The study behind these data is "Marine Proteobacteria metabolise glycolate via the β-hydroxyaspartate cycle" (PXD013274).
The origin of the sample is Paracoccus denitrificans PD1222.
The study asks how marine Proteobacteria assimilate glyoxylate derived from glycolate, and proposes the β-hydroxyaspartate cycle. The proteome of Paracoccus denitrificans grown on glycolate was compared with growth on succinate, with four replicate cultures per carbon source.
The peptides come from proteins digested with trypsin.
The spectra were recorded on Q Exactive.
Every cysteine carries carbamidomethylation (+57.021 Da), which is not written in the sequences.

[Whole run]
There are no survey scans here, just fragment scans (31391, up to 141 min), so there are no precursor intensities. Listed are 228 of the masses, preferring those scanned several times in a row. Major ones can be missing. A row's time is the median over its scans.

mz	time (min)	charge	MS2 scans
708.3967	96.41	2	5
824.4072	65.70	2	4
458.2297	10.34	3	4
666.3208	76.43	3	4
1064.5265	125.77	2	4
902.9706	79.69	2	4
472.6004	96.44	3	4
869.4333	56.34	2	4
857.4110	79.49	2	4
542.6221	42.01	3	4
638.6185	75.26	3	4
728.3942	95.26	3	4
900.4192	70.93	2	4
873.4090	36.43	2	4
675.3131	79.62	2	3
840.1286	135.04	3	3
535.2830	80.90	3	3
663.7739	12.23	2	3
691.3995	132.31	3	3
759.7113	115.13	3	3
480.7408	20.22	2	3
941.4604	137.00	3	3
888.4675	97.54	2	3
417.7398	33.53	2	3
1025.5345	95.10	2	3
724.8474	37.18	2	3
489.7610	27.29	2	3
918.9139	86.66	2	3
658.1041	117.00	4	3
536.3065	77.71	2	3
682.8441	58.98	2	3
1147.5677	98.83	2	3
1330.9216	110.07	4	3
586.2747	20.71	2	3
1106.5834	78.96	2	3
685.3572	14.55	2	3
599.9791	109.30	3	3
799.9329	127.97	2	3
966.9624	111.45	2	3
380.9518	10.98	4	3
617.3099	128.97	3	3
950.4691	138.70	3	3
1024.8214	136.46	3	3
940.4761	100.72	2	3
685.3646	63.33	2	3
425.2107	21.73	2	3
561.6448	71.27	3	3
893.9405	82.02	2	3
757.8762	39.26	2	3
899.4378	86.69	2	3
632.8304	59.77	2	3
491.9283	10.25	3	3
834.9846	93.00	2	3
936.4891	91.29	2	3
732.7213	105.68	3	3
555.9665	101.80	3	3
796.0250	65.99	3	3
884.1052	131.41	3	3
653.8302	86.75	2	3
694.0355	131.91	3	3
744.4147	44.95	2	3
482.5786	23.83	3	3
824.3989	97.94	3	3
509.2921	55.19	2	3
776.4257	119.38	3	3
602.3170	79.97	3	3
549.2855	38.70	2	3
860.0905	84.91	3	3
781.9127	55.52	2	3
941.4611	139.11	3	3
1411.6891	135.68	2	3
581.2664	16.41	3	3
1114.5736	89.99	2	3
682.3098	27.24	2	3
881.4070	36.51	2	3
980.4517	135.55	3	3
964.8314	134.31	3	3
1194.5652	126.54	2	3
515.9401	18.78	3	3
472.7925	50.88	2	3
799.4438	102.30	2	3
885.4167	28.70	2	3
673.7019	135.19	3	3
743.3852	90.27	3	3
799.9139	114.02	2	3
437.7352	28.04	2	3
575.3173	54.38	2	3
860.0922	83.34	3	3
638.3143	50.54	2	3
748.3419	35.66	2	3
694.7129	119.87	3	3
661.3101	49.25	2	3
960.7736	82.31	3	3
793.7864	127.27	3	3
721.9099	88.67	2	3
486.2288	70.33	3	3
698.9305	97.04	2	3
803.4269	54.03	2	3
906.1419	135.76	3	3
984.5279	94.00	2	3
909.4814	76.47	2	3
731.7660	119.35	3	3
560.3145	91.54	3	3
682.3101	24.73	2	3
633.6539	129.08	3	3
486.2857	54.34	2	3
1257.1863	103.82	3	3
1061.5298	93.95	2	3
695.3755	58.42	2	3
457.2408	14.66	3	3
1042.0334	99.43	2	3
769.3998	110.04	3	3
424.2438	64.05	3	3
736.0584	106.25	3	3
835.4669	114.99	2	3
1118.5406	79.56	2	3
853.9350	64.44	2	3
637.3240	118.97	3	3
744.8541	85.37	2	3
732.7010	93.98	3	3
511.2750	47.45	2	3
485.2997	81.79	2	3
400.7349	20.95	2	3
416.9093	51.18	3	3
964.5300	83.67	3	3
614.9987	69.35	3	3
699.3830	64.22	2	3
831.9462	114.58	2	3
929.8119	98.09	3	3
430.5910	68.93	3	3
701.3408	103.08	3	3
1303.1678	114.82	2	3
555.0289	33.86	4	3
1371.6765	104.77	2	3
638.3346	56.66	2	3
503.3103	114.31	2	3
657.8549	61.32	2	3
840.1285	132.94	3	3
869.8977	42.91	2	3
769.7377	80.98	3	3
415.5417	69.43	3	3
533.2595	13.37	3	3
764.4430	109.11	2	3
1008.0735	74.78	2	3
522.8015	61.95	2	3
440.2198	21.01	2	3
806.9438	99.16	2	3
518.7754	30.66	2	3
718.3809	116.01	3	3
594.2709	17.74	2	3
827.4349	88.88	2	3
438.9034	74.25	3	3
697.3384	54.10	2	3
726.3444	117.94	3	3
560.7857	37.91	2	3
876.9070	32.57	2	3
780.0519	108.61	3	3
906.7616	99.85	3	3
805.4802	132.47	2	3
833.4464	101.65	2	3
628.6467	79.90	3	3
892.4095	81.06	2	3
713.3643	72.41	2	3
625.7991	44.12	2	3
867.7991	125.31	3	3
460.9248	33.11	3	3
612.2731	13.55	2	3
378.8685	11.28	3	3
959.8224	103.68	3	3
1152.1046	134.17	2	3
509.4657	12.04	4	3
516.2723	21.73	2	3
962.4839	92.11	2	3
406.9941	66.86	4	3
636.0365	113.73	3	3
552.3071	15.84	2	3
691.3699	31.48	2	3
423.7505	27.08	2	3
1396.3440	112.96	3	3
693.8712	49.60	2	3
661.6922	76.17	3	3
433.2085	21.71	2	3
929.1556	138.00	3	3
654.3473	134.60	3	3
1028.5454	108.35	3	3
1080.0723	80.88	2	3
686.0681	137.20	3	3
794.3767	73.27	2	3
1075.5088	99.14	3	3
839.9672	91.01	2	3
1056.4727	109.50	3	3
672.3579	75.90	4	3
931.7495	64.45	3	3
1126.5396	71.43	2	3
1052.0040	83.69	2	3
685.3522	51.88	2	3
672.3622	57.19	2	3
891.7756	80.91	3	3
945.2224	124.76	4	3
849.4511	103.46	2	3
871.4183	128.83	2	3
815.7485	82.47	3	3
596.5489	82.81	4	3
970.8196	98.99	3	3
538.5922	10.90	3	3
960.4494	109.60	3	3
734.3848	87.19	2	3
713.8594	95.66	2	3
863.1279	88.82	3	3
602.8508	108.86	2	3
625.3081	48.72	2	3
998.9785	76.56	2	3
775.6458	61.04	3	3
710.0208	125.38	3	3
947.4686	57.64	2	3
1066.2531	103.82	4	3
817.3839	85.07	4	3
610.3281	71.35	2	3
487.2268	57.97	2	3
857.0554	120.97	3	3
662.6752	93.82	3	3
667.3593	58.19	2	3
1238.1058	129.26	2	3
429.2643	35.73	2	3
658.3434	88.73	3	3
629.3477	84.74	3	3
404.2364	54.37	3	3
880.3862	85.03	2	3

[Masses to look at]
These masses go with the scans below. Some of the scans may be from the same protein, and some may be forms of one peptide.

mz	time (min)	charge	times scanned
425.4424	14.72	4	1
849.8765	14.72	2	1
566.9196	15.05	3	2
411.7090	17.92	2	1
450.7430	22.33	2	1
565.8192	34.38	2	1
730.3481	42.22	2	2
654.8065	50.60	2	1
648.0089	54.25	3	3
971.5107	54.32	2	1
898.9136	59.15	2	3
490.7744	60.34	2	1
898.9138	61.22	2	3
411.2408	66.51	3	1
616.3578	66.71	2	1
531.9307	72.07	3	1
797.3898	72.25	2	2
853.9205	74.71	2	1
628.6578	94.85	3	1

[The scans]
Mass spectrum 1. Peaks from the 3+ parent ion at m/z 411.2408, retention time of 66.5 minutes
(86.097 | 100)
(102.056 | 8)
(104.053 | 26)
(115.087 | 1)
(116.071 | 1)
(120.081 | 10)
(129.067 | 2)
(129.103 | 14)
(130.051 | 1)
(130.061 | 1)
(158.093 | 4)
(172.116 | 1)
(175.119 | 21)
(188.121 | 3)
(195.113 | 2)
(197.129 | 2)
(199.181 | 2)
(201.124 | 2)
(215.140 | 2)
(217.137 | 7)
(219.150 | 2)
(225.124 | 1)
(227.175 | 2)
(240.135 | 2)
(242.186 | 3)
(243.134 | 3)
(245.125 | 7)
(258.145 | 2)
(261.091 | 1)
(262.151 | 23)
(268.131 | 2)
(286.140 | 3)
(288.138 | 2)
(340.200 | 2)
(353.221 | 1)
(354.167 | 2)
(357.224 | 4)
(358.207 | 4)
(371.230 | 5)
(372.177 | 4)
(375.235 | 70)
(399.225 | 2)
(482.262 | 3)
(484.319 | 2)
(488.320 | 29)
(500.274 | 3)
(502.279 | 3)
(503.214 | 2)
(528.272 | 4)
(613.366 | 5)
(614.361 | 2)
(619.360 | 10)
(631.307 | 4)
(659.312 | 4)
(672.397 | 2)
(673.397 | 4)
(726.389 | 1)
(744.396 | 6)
Peptide matches:
1. IKELEMILSR | firm
From: Transcription elongation factor GreA (greA, A1AZ46)
Fragment ions:
175.119: y1+
262.151: y2+
375.235: y3+
188.121: y3++
488.320: y4+
619.360: y5+
242.186: b2+
371.230: b3+
484.319: b4+
744.396: b6+
158.093: y1-NH3+
245.125: y2-NH3+
357.224: y3-H2O+
358.207: y3-NH3+
353.221: b3-H2O+
726.389: b6-H2O+
199.181: IL-CO internal
201.124: LS internal
215.140: EL-CO internal
225.124: EL-H2O internal
227.175: IL internal
240.135: KE-H2O internal
243.134: EL internal
258.145: KE internal
261.091: EM internal
354.167: ELE-H2O internal
372.177: ELE internal
500.274: KELE internal
503.214: ELEM internal
86.097: immonium L/I
102.056: immonium E
104.053: immonium M

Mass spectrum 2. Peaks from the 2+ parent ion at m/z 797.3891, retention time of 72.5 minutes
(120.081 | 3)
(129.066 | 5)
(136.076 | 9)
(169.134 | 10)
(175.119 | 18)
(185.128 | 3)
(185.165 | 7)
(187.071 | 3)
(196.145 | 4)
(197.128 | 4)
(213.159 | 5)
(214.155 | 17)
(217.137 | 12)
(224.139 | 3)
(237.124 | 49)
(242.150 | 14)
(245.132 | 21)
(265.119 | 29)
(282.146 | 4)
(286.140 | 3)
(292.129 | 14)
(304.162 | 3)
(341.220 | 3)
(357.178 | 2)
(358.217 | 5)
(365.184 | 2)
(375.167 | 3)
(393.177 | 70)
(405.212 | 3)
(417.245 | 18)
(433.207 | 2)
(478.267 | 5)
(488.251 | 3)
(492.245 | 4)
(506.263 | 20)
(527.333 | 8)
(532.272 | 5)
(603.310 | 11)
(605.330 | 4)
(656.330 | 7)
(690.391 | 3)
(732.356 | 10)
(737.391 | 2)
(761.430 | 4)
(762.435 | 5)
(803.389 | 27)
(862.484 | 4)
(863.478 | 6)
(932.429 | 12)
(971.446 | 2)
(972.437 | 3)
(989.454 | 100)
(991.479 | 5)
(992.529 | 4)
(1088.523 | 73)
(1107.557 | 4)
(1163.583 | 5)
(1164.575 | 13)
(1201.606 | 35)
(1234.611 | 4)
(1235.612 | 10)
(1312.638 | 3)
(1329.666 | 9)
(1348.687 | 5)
Peptide matches:
1. TYQIVGEAEADLER | firm
From: Transcription elongation factor GreA (greA, A1AZ46)
Fragment ions:
175.119: y1+
304.162: y2+
417.245: y3+
532.272: y4+
603.310: y5+
732.356: y6+
803.389: y7+
932.429: y8+
989.454: y9+
1088.523: y10+
1201.606: y11+
1329.666: y12+
265.119: b2+
393.177: b3+
506.263: b4+
605.330: b5+
991.479: b9+
971.446: y9-H2O+
1312.638: y12-NH3+
656.330: y12-H2O++
375.167: b3-H2O+
488.251: b4-H2O+
237.124: a2+
365.184: a3+
478.267: a4+
185.165: IV-CO internal
187.071: GE internal
213.159: IV internal
214.155: QI-CO internal
242.150: QI internal
286.140: VGE internal
292.129: YQ internal
341.220: QIV internal
357.178: VGEA internal
405.212: YQI internal
136.076: immonium Y

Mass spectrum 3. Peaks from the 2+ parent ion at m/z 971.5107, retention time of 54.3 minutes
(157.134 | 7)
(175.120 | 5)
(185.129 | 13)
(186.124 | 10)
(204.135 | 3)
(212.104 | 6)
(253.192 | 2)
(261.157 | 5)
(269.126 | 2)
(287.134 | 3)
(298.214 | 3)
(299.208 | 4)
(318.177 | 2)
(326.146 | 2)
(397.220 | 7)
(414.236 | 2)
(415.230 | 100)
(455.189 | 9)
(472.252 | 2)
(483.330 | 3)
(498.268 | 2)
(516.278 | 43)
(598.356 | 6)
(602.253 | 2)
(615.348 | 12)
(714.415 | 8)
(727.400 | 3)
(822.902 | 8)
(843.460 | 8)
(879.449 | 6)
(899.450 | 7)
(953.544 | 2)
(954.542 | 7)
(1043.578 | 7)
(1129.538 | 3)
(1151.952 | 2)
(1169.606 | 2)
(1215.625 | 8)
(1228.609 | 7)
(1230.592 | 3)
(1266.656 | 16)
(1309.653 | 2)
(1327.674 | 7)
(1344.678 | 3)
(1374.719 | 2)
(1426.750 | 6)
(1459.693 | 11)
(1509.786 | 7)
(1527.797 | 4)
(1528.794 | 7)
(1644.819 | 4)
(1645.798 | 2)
Peptide matches:
1. ALIGKDEGDSIEVVTPGGGK | firm
From: Transcription elongation factor GreA (greA, A1AZ46)
Fragment ions:
204.135: y2+
261.157: y3+
318.177: y4+
415.230: y5+
516.278: y6+
615.348: y7+
714.415: y8+
843.460: y9+
1043.578: y11+
1215.625: y13+
1344.678: y14+
1459.693: y15+
1644.819: y17+
822.902: y17++
879.449: y18++
185.129: b2+
298.214: b3+
483.330: b5+
598.356: b6+
727.400: b7+
899.450: b9+
1228.609: b12+
1327.674: b13+
1426.750: b14+
1527.797: b15+
186.124: y2-H2O+
498.268: y6-H2O+
1309.653: b13-H2O+
1509.786: b15-H2O+
157.134: a2+
212.104: PGG internal
269.126: PGGG internal
299.208: IGK internal
414.236: IGKD internal

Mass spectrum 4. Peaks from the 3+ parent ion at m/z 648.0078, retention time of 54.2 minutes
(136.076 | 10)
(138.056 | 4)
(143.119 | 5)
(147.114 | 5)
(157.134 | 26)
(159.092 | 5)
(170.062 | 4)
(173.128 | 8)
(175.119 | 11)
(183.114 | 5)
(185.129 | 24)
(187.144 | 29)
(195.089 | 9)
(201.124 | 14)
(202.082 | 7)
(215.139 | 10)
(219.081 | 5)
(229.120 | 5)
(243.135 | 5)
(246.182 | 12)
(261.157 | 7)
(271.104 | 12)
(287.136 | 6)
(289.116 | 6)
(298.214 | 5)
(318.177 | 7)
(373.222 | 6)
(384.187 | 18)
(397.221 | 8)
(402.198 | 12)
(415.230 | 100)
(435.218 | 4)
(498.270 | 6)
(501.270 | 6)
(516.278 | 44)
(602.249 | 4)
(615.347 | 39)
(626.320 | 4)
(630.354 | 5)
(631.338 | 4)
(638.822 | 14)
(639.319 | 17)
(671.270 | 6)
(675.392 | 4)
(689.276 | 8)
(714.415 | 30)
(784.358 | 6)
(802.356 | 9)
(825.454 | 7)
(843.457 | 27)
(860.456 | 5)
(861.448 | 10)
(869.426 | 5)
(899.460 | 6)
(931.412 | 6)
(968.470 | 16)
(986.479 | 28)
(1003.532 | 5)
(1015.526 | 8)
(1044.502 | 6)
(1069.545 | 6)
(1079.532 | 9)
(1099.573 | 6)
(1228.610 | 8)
The same neutral mass as scan 3, at another charge and at about the same time. The peaks in common include scan 3's b12+, y3+, y4+, y5+, y6+, y7+, y8+ and y9+.
Peptide matches:
1. ALIGKDEGDSIEVVTPGGGK | firm
From: Transcription elongation factor GreA (greA, A1AZ46)
Fragment ions:
147.114: y1+
261.157: y3+
318.177: y4+
415.230: y5+
516.278: y6+
615.347: y7+
714.415: y8+
843.457: y9+
185.129: b2+
298.214: b3+
986.479: b10+
1099.573: b11+
1228.610: b12+
498.270: y6-H2O+
825.454: y9-H2O+
968.470: b10-H2O+
157.134: a2+
173.128: SI-CO internal
183.114: SI-H2O internal
201.124: SI internal
215.139: IE-CO internal
229.120: EV internal
243.135: IE internal

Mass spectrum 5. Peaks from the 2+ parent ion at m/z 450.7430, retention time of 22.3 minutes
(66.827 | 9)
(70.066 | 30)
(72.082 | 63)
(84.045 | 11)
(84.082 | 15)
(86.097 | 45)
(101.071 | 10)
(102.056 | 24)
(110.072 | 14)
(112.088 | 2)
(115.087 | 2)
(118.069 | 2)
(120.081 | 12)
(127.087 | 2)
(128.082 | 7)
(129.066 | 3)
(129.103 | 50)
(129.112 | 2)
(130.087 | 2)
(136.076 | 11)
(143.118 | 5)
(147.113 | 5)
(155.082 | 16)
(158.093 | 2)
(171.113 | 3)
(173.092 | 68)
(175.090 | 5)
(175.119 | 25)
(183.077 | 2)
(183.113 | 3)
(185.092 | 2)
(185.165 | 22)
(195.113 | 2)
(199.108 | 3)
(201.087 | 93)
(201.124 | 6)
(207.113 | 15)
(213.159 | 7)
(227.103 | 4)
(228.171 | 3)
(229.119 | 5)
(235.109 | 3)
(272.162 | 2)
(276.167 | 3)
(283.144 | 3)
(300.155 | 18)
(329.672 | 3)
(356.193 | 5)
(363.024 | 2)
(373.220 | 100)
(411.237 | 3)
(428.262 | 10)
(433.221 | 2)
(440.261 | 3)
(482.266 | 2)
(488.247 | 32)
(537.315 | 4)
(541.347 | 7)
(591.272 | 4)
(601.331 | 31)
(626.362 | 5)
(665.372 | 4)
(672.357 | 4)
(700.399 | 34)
Peptide matches:
1. AEVIDPTR | firm
From: Transcription elongation factor GreA (greA, A1AZ46)
Fragment ions:
175.119: y1+
276.167: y2+
373.220: y3+
488.247: y4+
601.331: y5+
700.399: y6+
201.087: b2+
300.155: b3+
158.093: y1-NH3+
356.193: y3-NH3+
183.077: b2-H2O+
173.092: a2+
272.162: a3+
171.113: PT-CO internal
185.165: VI-CO internal
199.108: PT internal
201.124: EV-CO internal
213.159: VI internal
229.119: EV internal
70.066: immonium P
72.082: immonium V
84.045: immonium E-H2O
86.097: immonium L/I
102.056: immonium E
112.088: immonium R-NH3
129.112: immonium R

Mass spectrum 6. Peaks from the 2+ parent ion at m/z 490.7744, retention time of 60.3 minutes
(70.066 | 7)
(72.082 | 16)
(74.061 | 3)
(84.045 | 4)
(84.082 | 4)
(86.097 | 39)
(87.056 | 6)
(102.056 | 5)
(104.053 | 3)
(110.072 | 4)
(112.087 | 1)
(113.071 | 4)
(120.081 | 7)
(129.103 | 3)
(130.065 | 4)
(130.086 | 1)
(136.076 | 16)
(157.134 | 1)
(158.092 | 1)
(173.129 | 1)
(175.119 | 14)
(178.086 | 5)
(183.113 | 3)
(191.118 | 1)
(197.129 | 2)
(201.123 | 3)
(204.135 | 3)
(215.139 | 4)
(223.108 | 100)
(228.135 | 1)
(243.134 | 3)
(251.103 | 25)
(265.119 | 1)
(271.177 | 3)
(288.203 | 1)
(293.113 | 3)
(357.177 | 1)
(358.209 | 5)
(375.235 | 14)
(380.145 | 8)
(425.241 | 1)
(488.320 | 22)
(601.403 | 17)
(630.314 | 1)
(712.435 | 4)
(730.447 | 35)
Peptide matches:
1. SYEIISIR | firm
From: Transcription elongation factor GreA (greA, A1AZ46)
Fragment ions:
175.119: y1+
288.203: y2+
375.235: y3+
488.320: y4+
601.403: y5+
730.447: y6+
251.103: b2+
380.145: b3+
158.092: y1-NH3+
271.177: y2-NH3+
358.209: y3-NH3+
712.435: y6-H2O+
223.108: a2+
173.129: IS-CO internal
183.113: IS-H2O internal
201.123: IS internal
215.139: EI-CO internal
243.134: EI internal
265.119: YE-CO internal
293.113: YE internal
84.045: immonium E-H2O
86.097: immonium L/I
102.056: immonium E
112.087: immonium R-NH3
136.076: immonium Y

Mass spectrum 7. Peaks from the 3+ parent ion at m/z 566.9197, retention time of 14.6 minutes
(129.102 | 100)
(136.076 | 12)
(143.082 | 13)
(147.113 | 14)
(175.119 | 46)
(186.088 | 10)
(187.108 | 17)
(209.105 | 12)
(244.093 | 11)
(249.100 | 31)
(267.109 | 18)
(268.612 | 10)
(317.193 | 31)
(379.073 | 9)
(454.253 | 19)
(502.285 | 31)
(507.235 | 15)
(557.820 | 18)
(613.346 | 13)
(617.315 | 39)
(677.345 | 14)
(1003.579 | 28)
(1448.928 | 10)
Peptide matches:
1. EHGDLSENAEYHAAR | good
From: Transcription elongation factor GreA (greA, A1AZ46)
Fragment ions:
175.119: y1+
317.193: y3+
454.253: y4+
617.315: y5+
267.109: b2+
249.100: b2-H2O+
136.076: immonium Y

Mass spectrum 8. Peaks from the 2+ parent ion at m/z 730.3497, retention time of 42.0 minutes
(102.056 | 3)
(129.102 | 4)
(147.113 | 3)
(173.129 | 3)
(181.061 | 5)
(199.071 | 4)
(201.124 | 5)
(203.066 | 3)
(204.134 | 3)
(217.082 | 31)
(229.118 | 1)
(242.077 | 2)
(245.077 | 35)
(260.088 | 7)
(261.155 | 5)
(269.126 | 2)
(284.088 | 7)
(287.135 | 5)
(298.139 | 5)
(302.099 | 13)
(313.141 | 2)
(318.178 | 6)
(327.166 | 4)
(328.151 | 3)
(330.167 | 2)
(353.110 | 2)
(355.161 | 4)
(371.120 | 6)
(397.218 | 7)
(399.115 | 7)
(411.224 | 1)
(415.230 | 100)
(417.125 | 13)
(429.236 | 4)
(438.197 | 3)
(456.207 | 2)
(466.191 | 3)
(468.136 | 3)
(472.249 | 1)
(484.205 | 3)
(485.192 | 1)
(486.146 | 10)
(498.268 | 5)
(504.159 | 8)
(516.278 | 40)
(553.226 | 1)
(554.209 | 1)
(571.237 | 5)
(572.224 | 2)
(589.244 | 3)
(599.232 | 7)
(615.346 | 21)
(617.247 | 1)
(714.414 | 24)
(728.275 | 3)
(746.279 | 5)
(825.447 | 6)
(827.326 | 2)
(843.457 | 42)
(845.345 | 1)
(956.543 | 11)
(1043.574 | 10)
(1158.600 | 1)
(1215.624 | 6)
Relative to scan 4, the neutral mass is about 482.32 Da lighter. The peaks in common include that scan's y1+, y3+, y4+, y5+, y6+, y7+, y8+ and y9+. Moved by the same mass: scan 4's b10+ to 504.159 (b5+ here), b11+ to 617.247 (b6+ here), b12+ to 746.279 (b7+ here).
Peptide matches:
1. DEGDSIEVVTPGGGK | firm
From: Transcription elongation factor GreA (greA, A1AZ46)
Fragment ions:
147.113: y1+
204.134: y2+
261.155: y3+
318.178: y4+
415.230: y5+
516.278: y6+
615.346: y7+
714.414: y8+
843.457: y9+
956.543: y10+
1043.574: y11+
1158.600: y12+
1215.624: y13+
245.077: b2+
302.099: b3+
417.125: b4+
504.159: b5+
617.247: b6+
746.279: b7+
845.345: b8+
129.102: y1-H2O+
498.268: y6-H2O+
825.447: y9-H2O+
284.088: b3-H2O+
399.115: b4-H2O+
486.146: b5-H2O+
599.232: b6-H2O+
728.275: b7-H2O+
217.082: a2+
589.244: a6+
173.129: SI-CO internal
201.124: SI internal
203.066: DS internal
229.118: EV internal
242.077: GDS-H2O internal
260.088: GDS internal
269.126: PGGG internal
330.167: SIE internal
429.236: SIEV internal
102.056: immonium E

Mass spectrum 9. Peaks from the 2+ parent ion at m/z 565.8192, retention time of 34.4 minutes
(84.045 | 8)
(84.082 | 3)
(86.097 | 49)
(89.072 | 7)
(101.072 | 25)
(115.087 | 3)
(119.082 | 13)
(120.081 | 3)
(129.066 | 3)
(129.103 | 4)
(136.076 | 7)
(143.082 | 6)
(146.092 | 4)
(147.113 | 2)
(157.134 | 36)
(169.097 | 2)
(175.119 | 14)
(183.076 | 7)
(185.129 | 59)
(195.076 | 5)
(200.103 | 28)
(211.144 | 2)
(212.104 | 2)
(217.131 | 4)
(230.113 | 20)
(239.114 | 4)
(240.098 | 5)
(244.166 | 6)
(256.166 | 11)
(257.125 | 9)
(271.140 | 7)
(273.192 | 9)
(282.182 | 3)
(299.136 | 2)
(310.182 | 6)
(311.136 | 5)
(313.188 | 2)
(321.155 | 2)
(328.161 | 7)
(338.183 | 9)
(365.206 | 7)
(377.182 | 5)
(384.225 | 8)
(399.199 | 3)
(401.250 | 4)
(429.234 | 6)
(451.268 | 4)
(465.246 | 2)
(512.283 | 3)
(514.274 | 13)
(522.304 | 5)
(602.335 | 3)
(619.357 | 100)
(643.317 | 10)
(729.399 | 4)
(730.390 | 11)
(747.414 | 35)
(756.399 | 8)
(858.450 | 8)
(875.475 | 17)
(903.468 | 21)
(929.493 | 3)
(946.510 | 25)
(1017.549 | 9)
Peptide matches:
1. LAAQQPALYR | firm
From: NADH dehydrogenase subunit L (Pden_2233, A1B481)
Fragment ions:
175.119: y1+
338.183: y2+
451.268: y3+
522.304: y4+
619.357: y5+
310.182: y5++
747.414: y6+
875.475: y7+
946.510: y8+
1017.549: y9+
185.129: b2+
256.166: b3+
384.225: b4+
512.283: b5+
321.155: y2-NH3+
602.335: y5-NH3+
730.390: y6-NH3+
858.450: y7-NH3+
929.493: y8-NH3+
465.246: y8-NH3++
157.134: a2+
115.087: AA-CO internal
143.082: AA internal
169.097: PA internal
200.103: AQ internal
257.125: QQ internal
271.140: AAQ internal
282.182: PAL internal
328.161: AQQ internal
399.199: AAQQ internal
84.045: immonium Q-NH3
86.097: immonium L/I
101.072: immonium Q
136.076: immonium Y
Likely also present: TQFLEGPQGR [z=2] - b2+ 230.113, b3+ 377.182, y5+ 514.274, y6+ 643.317, y7+ 756.399, y8+ 903.468

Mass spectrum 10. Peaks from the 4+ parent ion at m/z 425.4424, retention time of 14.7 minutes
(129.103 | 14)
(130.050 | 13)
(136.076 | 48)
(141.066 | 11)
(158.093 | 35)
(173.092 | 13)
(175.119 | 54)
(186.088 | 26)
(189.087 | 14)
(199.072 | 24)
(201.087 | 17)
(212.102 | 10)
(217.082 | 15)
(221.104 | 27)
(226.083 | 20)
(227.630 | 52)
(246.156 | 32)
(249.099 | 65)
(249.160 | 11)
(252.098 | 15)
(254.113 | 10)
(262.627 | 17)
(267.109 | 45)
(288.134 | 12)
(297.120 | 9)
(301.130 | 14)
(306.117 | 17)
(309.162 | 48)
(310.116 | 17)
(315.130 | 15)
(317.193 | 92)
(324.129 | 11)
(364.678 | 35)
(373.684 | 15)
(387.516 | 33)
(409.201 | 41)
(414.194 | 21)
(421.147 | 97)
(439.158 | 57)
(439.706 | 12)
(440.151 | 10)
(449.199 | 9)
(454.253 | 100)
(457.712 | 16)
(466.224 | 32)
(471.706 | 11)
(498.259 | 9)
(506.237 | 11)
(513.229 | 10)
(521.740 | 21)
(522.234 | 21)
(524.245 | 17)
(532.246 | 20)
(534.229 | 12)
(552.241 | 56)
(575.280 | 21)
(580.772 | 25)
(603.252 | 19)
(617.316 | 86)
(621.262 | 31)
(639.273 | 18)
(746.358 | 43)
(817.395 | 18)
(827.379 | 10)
The same neutral mass as scan 7, at another charge and at about the same time. The peaks in common include that scan's b2+, y1+, y3+, y4+ and y5+.
Peptide matches:
1. EHGDLSENAEYHAAR | firm
From: Transcription elongation factor GreA (greA, A1AZ46)
Fragment ions:
175.119: y1+
246.156: y2+
317.193: y3+
454.253: y4+
227.630: y4++
617.316: y5+
309.162: y5++
746.358: y6+
373.684: y6++
817.395: y7+
409.201: y7++
466.224: y8++
267.109: b2+
324.129: b3+
439.158: b4+
552.241: b5+
639.273: b6+
158.093: y1-NH3+
364.678: y6-H2O++
457.712: y8-NH3++
521.740: y9-H2O++
522.234: y9-NH3++
249.099: b2-H2O+
306.117: b3-H2O+
421.147: b4-H2O+
534.229: b5-H2O+
621.262: b6-H2O+
524.245: a5+
173.092: AE-CO internal
186.088: NA internal
189.087: SE-CO internal
199.072: SE-H2O internal
201.087: AE internal
217.082: SE internal
297.120: ENA-H2O internal
301.130: YH internal
310.116: HGD internal
315.130: ENA internal
136.076: immonium Y

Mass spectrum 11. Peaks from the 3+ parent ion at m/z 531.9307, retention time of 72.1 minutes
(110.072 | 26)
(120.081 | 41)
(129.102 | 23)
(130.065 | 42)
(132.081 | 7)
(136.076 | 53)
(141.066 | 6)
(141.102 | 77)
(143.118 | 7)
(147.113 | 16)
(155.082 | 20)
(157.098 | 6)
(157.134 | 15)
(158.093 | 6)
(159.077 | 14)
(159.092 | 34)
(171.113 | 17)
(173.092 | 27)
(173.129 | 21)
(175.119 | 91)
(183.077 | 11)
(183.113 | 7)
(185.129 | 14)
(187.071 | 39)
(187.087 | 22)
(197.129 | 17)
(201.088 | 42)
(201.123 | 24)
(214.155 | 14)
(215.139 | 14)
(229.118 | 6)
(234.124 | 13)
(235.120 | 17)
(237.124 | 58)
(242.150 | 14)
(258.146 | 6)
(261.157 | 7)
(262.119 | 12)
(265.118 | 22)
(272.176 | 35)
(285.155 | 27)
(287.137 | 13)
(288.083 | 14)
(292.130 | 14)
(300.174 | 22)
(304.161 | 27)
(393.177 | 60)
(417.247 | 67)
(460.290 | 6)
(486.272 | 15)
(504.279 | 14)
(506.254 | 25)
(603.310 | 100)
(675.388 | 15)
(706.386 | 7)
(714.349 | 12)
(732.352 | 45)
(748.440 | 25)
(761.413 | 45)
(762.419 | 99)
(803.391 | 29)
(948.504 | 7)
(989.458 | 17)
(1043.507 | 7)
The same neutral mass as scan 2, in a different charge state and at about the same time. Shared peaks include scan 2's b3+, y1+, y2+, y3+, y5+, y6+, y7+ and y9+.
Peptide matches:
1. TYQIVGEAEADLER | firm
From: Transcription elongation factor GreA (greA, A1AZ46)
Fragment ions:
175.119: y1+
304.161: y2+
417.247: y3+
603.310: y5+
732.352: y6+
803.391: y7+
989.458: y9+
265.118: b2+
393.177: b3+
158.093: y1-NH3+
287.137: y2-NH3+
714.349: y6-H2O+
237.124: a2+
504.279: YQIV internal
136.076: immonium Y

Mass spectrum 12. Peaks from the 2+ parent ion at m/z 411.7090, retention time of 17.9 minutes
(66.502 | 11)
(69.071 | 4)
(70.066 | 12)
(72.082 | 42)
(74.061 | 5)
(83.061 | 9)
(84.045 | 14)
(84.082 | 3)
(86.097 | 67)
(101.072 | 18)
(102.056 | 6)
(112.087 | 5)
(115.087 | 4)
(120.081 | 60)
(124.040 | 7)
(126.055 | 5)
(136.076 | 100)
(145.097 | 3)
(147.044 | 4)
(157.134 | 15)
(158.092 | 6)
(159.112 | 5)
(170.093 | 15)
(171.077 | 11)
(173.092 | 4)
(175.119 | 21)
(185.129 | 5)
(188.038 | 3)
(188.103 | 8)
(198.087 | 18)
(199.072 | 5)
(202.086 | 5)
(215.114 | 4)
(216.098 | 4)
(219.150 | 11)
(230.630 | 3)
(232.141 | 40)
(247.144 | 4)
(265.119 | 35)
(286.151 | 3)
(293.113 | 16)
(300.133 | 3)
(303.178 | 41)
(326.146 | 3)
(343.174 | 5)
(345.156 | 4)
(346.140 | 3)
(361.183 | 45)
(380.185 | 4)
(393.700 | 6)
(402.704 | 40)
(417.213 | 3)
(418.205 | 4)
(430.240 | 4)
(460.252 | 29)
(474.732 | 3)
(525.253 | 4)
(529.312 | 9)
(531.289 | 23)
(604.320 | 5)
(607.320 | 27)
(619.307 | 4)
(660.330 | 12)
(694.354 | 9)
Peptide matches:
1. QSFVEGR | firm
From: Transcription elongation factor GreA (greA, A1AZ46)
Fragment ions:
175.119: y1+
232.141: y2+
361.183: y3+
460.252: y4+
230.630: y4++
607.320: y5+
694.354: y6+
216.098: b2+
158.092: y1-NH3+
215.114: y2-NH3+
343.174: y3-H2O+
198.087: b2-H2O+
199.072: b2-NH3+
345.156: b3-H2O+
346.140: b3-NH3+
101.072: a1+
188.103: a2+
402.704: p-H2O++
219.150: FV-CO internal
247.144: FV internal
72.082: immonium V
84.045: immonium E-H2O
102.056: immonium E
112.087: immonium R-NH3
120.081: immonium F

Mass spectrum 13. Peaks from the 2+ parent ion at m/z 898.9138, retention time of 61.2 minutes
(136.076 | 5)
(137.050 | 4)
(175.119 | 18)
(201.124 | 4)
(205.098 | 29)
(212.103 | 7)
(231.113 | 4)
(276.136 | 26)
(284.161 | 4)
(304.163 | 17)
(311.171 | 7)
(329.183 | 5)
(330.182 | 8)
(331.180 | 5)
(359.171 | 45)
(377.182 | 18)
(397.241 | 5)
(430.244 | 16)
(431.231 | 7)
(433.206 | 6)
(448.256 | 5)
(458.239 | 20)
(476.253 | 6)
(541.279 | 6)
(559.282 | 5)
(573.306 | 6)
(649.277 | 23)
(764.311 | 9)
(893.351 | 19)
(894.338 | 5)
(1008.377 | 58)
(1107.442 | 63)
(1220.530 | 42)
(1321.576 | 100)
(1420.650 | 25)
Peptide matches:
1. FGATVTLVDEDSEEER | firm
From: Transcription elongation factor GreA (greA, A1AZ46)
Fragment ions:
175.119: y1+
304.163: y2+
433.206: y3+
649.277: y5+
764.311: y6+
893.351: y7+
1008.377: y8+
1107.442: y9+
1220.530: y10+
1321.576: y11+
1420.650: y12+
205.098: b2+
276.136: b3+
377.182: b4+
476.253: b5+
359.171: b4-H2O+
458.239: b5-H2O+
559.282: b6-H2O+
448.256: a5+
201.124: TV internal
329.183: GATV internal

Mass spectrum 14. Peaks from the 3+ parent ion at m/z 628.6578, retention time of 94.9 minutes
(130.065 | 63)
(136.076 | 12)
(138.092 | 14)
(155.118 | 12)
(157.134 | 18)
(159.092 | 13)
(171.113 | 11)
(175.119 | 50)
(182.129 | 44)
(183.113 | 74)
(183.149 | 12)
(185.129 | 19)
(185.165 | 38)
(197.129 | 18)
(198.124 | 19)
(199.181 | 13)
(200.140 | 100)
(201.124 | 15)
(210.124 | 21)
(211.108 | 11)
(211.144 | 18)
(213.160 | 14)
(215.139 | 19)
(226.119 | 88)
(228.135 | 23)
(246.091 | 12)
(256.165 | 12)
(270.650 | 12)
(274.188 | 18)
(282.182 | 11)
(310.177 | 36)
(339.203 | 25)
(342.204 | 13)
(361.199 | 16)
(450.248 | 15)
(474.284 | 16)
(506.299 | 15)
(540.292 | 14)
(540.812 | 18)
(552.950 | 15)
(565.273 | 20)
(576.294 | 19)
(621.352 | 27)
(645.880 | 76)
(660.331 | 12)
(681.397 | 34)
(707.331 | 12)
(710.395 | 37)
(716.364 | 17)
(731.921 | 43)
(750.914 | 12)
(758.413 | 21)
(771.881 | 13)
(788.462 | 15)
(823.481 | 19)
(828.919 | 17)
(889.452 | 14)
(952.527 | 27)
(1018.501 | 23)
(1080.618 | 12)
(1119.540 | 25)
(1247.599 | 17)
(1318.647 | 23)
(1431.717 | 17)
Peptide matches:
1. QVPQLAQTEMHFLWR | firm
From: NADH dehydrogenase subunit L (Pden_2233, A1B481)
Fragment ions:
175.119: y1+
361.199: y2+
474.284: y3+
621.352: y4+
758.413: y5+
889.452: y6+
1018.501: y7+
1119.540: y8+
1247.599: y9+
1318.647: y10+
1431.717: y11+
716.364: y11++
828.919: y13++
552.950: y13+++
228.135: b2+
771.881: y12-NH3++
210.124: b2-H2O+
211.108: b2-NH3+
200.140: a2+
339.203: PQL internal
159.092: immonium W

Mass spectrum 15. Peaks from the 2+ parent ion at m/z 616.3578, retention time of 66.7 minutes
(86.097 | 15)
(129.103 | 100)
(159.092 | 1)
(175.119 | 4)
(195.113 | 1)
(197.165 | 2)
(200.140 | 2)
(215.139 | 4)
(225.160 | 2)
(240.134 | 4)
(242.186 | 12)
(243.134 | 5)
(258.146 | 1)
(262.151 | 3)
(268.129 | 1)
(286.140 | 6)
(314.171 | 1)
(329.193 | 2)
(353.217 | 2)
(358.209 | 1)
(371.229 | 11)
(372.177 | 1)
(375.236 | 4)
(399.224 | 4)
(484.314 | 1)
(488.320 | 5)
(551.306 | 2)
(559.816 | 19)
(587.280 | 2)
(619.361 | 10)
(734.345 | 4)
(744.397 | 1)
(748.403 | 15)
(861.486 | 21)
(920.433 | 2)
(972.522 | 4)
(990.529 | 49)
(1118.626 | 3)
The same neutral mass as scan 1, at another charge and at about the same time. Shared peaks include scan 1's b3+, b4+, b6+, y1+, y2+, y3+, y4+ and y5+.
Peptide matches:
1. IKELEMILSR | firm
From: Transcription elongation factor GreA (greA, A1AZ46)
Fragment ions:
175.119: y1+
262.151: y2+
375.236: y3+
488.320: y4+
619.361: y5+
748.403: y6+
861.486: y7+
990.529: y8+
1118.626: y9+
559.816: y9++
242.186: b2+
371.229: b3+
484.314: b4+
744.397: b6+
358.209: y3-NH3+
972.522: y8-H2O+
551.306: y9-NH3++
225.160: b2-NH3+
353.217: b3-H2O+
240.134: KE-H2O internal
258.146: KE internal
372.177: ELE internal
86.097: immonium L/I
Likely also present: IEAWFEEPGR [z=2] - b2+ 243.134, b3+ 314.171, y3+ 329.193, y5+ 587.280, y6+ 734.345, y7+ 920.433

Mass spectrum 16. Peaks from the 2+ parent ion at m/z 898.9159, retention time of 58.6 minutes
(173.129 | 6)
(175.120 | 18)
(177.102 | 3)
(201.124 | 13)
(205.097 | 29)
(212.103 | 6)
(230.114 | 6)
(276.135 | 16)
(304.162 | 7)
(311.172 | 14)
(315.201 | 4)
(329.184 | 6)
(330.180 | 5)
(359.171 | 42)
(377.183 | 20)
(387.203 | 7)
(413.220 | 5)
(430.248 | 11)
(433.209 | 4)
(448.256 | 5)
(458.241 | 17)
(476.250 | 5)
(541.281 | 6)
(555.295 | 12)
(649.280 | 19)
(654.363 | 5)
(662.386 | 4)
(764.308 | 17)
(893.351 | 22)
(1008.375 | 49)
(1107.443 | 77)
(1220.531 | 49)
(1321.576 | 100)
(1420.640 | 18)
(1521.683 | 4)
Same precursor as scan 13, but 3 min earlier. Shared peaks include that scan's y5+, y6+, y7+, y8+, y9+, y10+, y11+ and y12+.
Peptide matches:
1. FGATVTLVDEDSEEER | firm
From: Transcription elongation factor GreA (greA, A1AZ46)
Fragment ions:
175.120: y1+
304.162: y2+
433.209: y3+
649.280: y5+
764.308: y6+
893.351: y7+
1008.375: y8+
1107.443: y9+
1220.531: y10+
1321.576: y11+
1420.640: y12+
1521.683: y13+
205.097: b2+
276.135: b3+
377.183: b4+
476.250: b5+
359.171: b4-H2O+
458.241: b5-H2O+
177.102: a2+
448.256: a5+
173.129: TV-CO internal
201.124: TV internal
212.103: GAT-H2O internal
230.114: GAT internal
329.184: GATV internal

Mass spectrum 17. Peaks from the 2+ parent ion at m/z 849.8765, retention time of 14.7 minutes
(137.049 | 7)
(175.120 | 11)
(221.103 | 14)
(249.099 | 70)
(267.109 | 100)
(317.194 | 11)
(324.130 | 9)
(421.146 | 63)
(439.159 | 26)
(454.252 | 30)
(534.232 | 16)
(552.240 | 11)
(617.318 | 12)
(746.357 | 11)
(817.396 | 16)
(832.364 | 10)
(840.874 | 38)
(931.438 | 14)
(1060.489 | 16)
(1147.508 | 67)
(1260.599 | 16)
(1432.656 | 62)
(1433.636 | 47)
Same neutral mass as scan 7, at another charge and at about the same time. The peaks in common include that scan's b2+, y1+, y3+, y4+ and y5+.
Peptide matches:
1. EHGDLSENAEYHAAR | firm
From: Transcription elongation factor GreA (greA, A1AZ46)
Fragment ions:
175.120: y1+
317.194: y3+
454.252: y4+
617.318: y5+
746.357: y6+
817.396: y7+
931.438: y8+
1060.489: y9+
1147.508: y10+
1260.599: y11+
1432.656: y13+
267.109: b2+
324.130: b3+
439.159: b4+
552.240: b5+
249.099: b2-H2O+
421.146: b4-H2O+
534.232: b5-H2O+
840.874: p-H2O++

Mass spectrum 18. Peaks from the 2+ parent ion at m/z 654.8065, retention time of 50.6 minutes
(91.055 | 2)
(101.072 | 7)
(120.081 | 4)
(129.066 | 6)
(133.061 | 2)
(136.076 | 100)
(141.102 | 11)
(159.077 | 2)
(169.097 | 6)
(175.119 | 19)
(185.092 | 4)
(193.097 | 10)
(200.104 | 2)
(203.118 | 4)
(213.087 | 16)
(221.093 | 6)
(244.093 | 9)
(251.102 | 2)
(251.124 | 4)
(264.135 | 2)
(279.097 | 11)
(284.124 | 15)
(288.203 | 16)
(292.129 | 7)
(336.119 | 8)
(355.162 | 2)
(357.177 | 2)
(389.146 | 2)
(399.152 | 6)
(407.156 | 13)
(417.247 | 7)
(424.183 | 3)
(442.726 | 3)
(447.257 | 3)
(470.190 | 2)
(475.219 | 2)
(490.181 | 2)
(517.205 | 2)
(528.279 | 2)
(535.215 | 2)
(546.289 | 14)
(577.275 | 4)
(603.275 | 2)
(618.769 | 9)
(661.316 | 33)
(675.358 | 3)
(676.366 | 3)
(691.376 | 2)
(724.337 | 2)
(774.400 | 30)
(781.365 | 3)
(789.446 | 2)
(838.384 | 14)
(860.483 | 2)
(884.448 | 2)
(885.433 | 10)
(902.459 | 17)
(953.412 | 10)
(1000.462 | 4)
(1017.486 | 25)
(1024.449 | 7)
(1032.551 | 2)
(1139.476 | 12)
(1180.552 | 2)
Peptide matches:
1. AGYDQLDEELR | firm
From: Transcription elongation factor GreA (greA, A1AZ46)
Fragment ions:
175.119: y1+
288.203: y2+
417.247: y3+
546.289: y4+
661.316: y5+
774.400: y6+
902.459: y7+
1017.486: y8+
1180.552: y9+
129.066: b2+
292.129: b3+
407.156: b4+
535.215: b5+
528.279: y4-H2O+
884.448: y7-H2O+
885.433: y7-NH3+
442.726: y7-H2O++
1000.462: y8-NH3+
389.146: b4-H2O+
517.205: b5-H2O+
101.072: a2+
264.135: a3+
193.097: GY-CO internal
221.093: GY internal
244.093: DQ internal
251.102: YD-CO internal
279.097: YD internal
336.119: GYD internal
357.177: DQL internal
136.076: immonium Y
Likely also present: APDADGGFSWER [z=2] - b2+ 169.097, b3+ 284.124, b4+ 355.162, b5+ 470.190, y4+ 577.275, y5+ 724.337, y6+ 781.365, y7+ 838.384, y8+ 953.412, y9+ 1024.449, y10+ 1139.476

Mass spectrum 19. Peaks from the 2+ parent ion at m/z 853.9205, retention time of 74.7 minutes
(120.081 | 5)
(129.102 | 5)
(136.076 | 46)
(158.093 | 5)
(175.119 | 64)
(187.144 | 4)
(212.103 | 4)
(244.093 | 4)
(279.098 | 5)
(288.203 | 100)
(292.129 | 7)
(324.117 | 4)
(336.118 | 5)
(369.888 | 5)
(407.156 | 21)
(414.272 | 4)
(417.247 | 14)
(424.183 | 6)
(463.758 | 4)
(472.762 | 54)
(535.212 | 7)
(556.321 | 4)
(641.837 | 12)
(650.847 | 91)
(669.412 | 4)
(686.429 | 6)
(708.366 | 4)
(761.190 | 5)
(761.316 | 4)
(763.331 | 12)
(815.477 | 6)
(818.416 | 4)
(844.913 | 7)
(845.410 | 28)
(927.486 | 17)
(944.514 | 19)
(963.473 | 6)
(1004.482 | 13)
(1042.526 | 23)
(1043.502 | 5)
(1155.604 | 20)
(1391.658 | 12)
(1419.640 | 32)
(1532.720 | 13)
Against scan 18, the neutral mass is about 398.23 Da heavier. The peaks in common include that scan's b3+, b4+, b5+, y1+, y2+ and y3+. Moved by the same mass: that scan's y4+ to 944.514 (y7+ here).
Peptide matches:
1. AGYDQLDEELRELR | firm
From: Transcription elongation factor GreA (greA, A1AZ46)
Fragment ions:
175.119: y1+
288.203: y2+
417.247: y3+
686.429: y5+
815.477: y6+
944.514: y7+
472.762: y7++
650.847: y10++
708.366: y11++
292.129: b3+
407.156: b4+
535.212: b5+
763.331: b7+
1419.640: b12+
1532.720: b13+
158.093: y1-NH3+
556.321: y4-NH3+
669.412: y5-NH3+
927.486: y7-NH3+
463.758: y7-H2O++
1042.526: y8-NH3+
1155.604: y9-NH3+
641.837: y10-H2O++
844.913: p-H2O++
845.410: p-NH3++
244.093: DQ internal
279.098: YD internal
336.118: GYD internal
136.076: immonium Y

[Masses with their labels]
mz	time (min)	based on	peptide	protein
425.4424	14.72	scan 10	EHGDLSENAEYHAAR	greA
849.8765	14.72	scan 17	EHGDLSENAEYHAAR	greA
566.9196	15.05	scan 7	EHGDLSENAEYHAAR	greA
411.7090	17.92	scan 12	QSFVEGR	greA
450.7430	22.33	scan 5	AEVIDPTR	greA
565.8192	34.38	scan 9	LAAQQPALYR	NADH dehydrogenase subunit L (A1B481)
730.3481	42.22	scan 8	DEGDSIEVVTPGGGK	greA
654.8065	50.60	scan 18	AGYDQLDEELR	greA
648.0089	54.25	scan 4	ALIGKDEGDSIEVVTPGGGK	greA
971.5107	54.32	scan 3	ALIGKDEGDSIEVVTPGGGK	greA
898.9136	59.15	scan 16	FGATVTLVDEDSEEER	greA
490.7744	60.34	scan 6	SYEIISIR	greA
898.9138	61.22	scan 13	FGATVTLVDEDSEEER	greA
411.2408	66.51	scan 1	IKELEMILSR	greA
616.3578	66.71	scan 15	IKELEMILSR	greA
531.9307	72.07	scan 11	TYQIVGEAEADLER	greA
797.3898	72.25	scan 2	TYQIVGEAEADLER	greA
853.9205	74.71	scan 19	AGYDQLDEELRELR	greA
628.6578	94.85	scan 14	QVPQLAQTEMHFLWR	NADH dehydrogenase subunit L (A1B481)

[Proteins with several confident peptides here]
- Scans 1, 2, 3, 4, 5, 6, 7, 8, 10, 11, 12, 13, 15, 16, 17, 18 and 19: 11 peptides of Transcription elongation factor GreA (greA, A1AZ46). These scans cover residues 9-22, 38-52, 55-79, 86-115 and 127-154 of its 156 residues.
- Scans 9 and 14: 2 peptides of NADH dehydrogenase subunit L (Pden_2233, A1B481). These scans cover residues 205-219 and 607-616 of its 703 residues.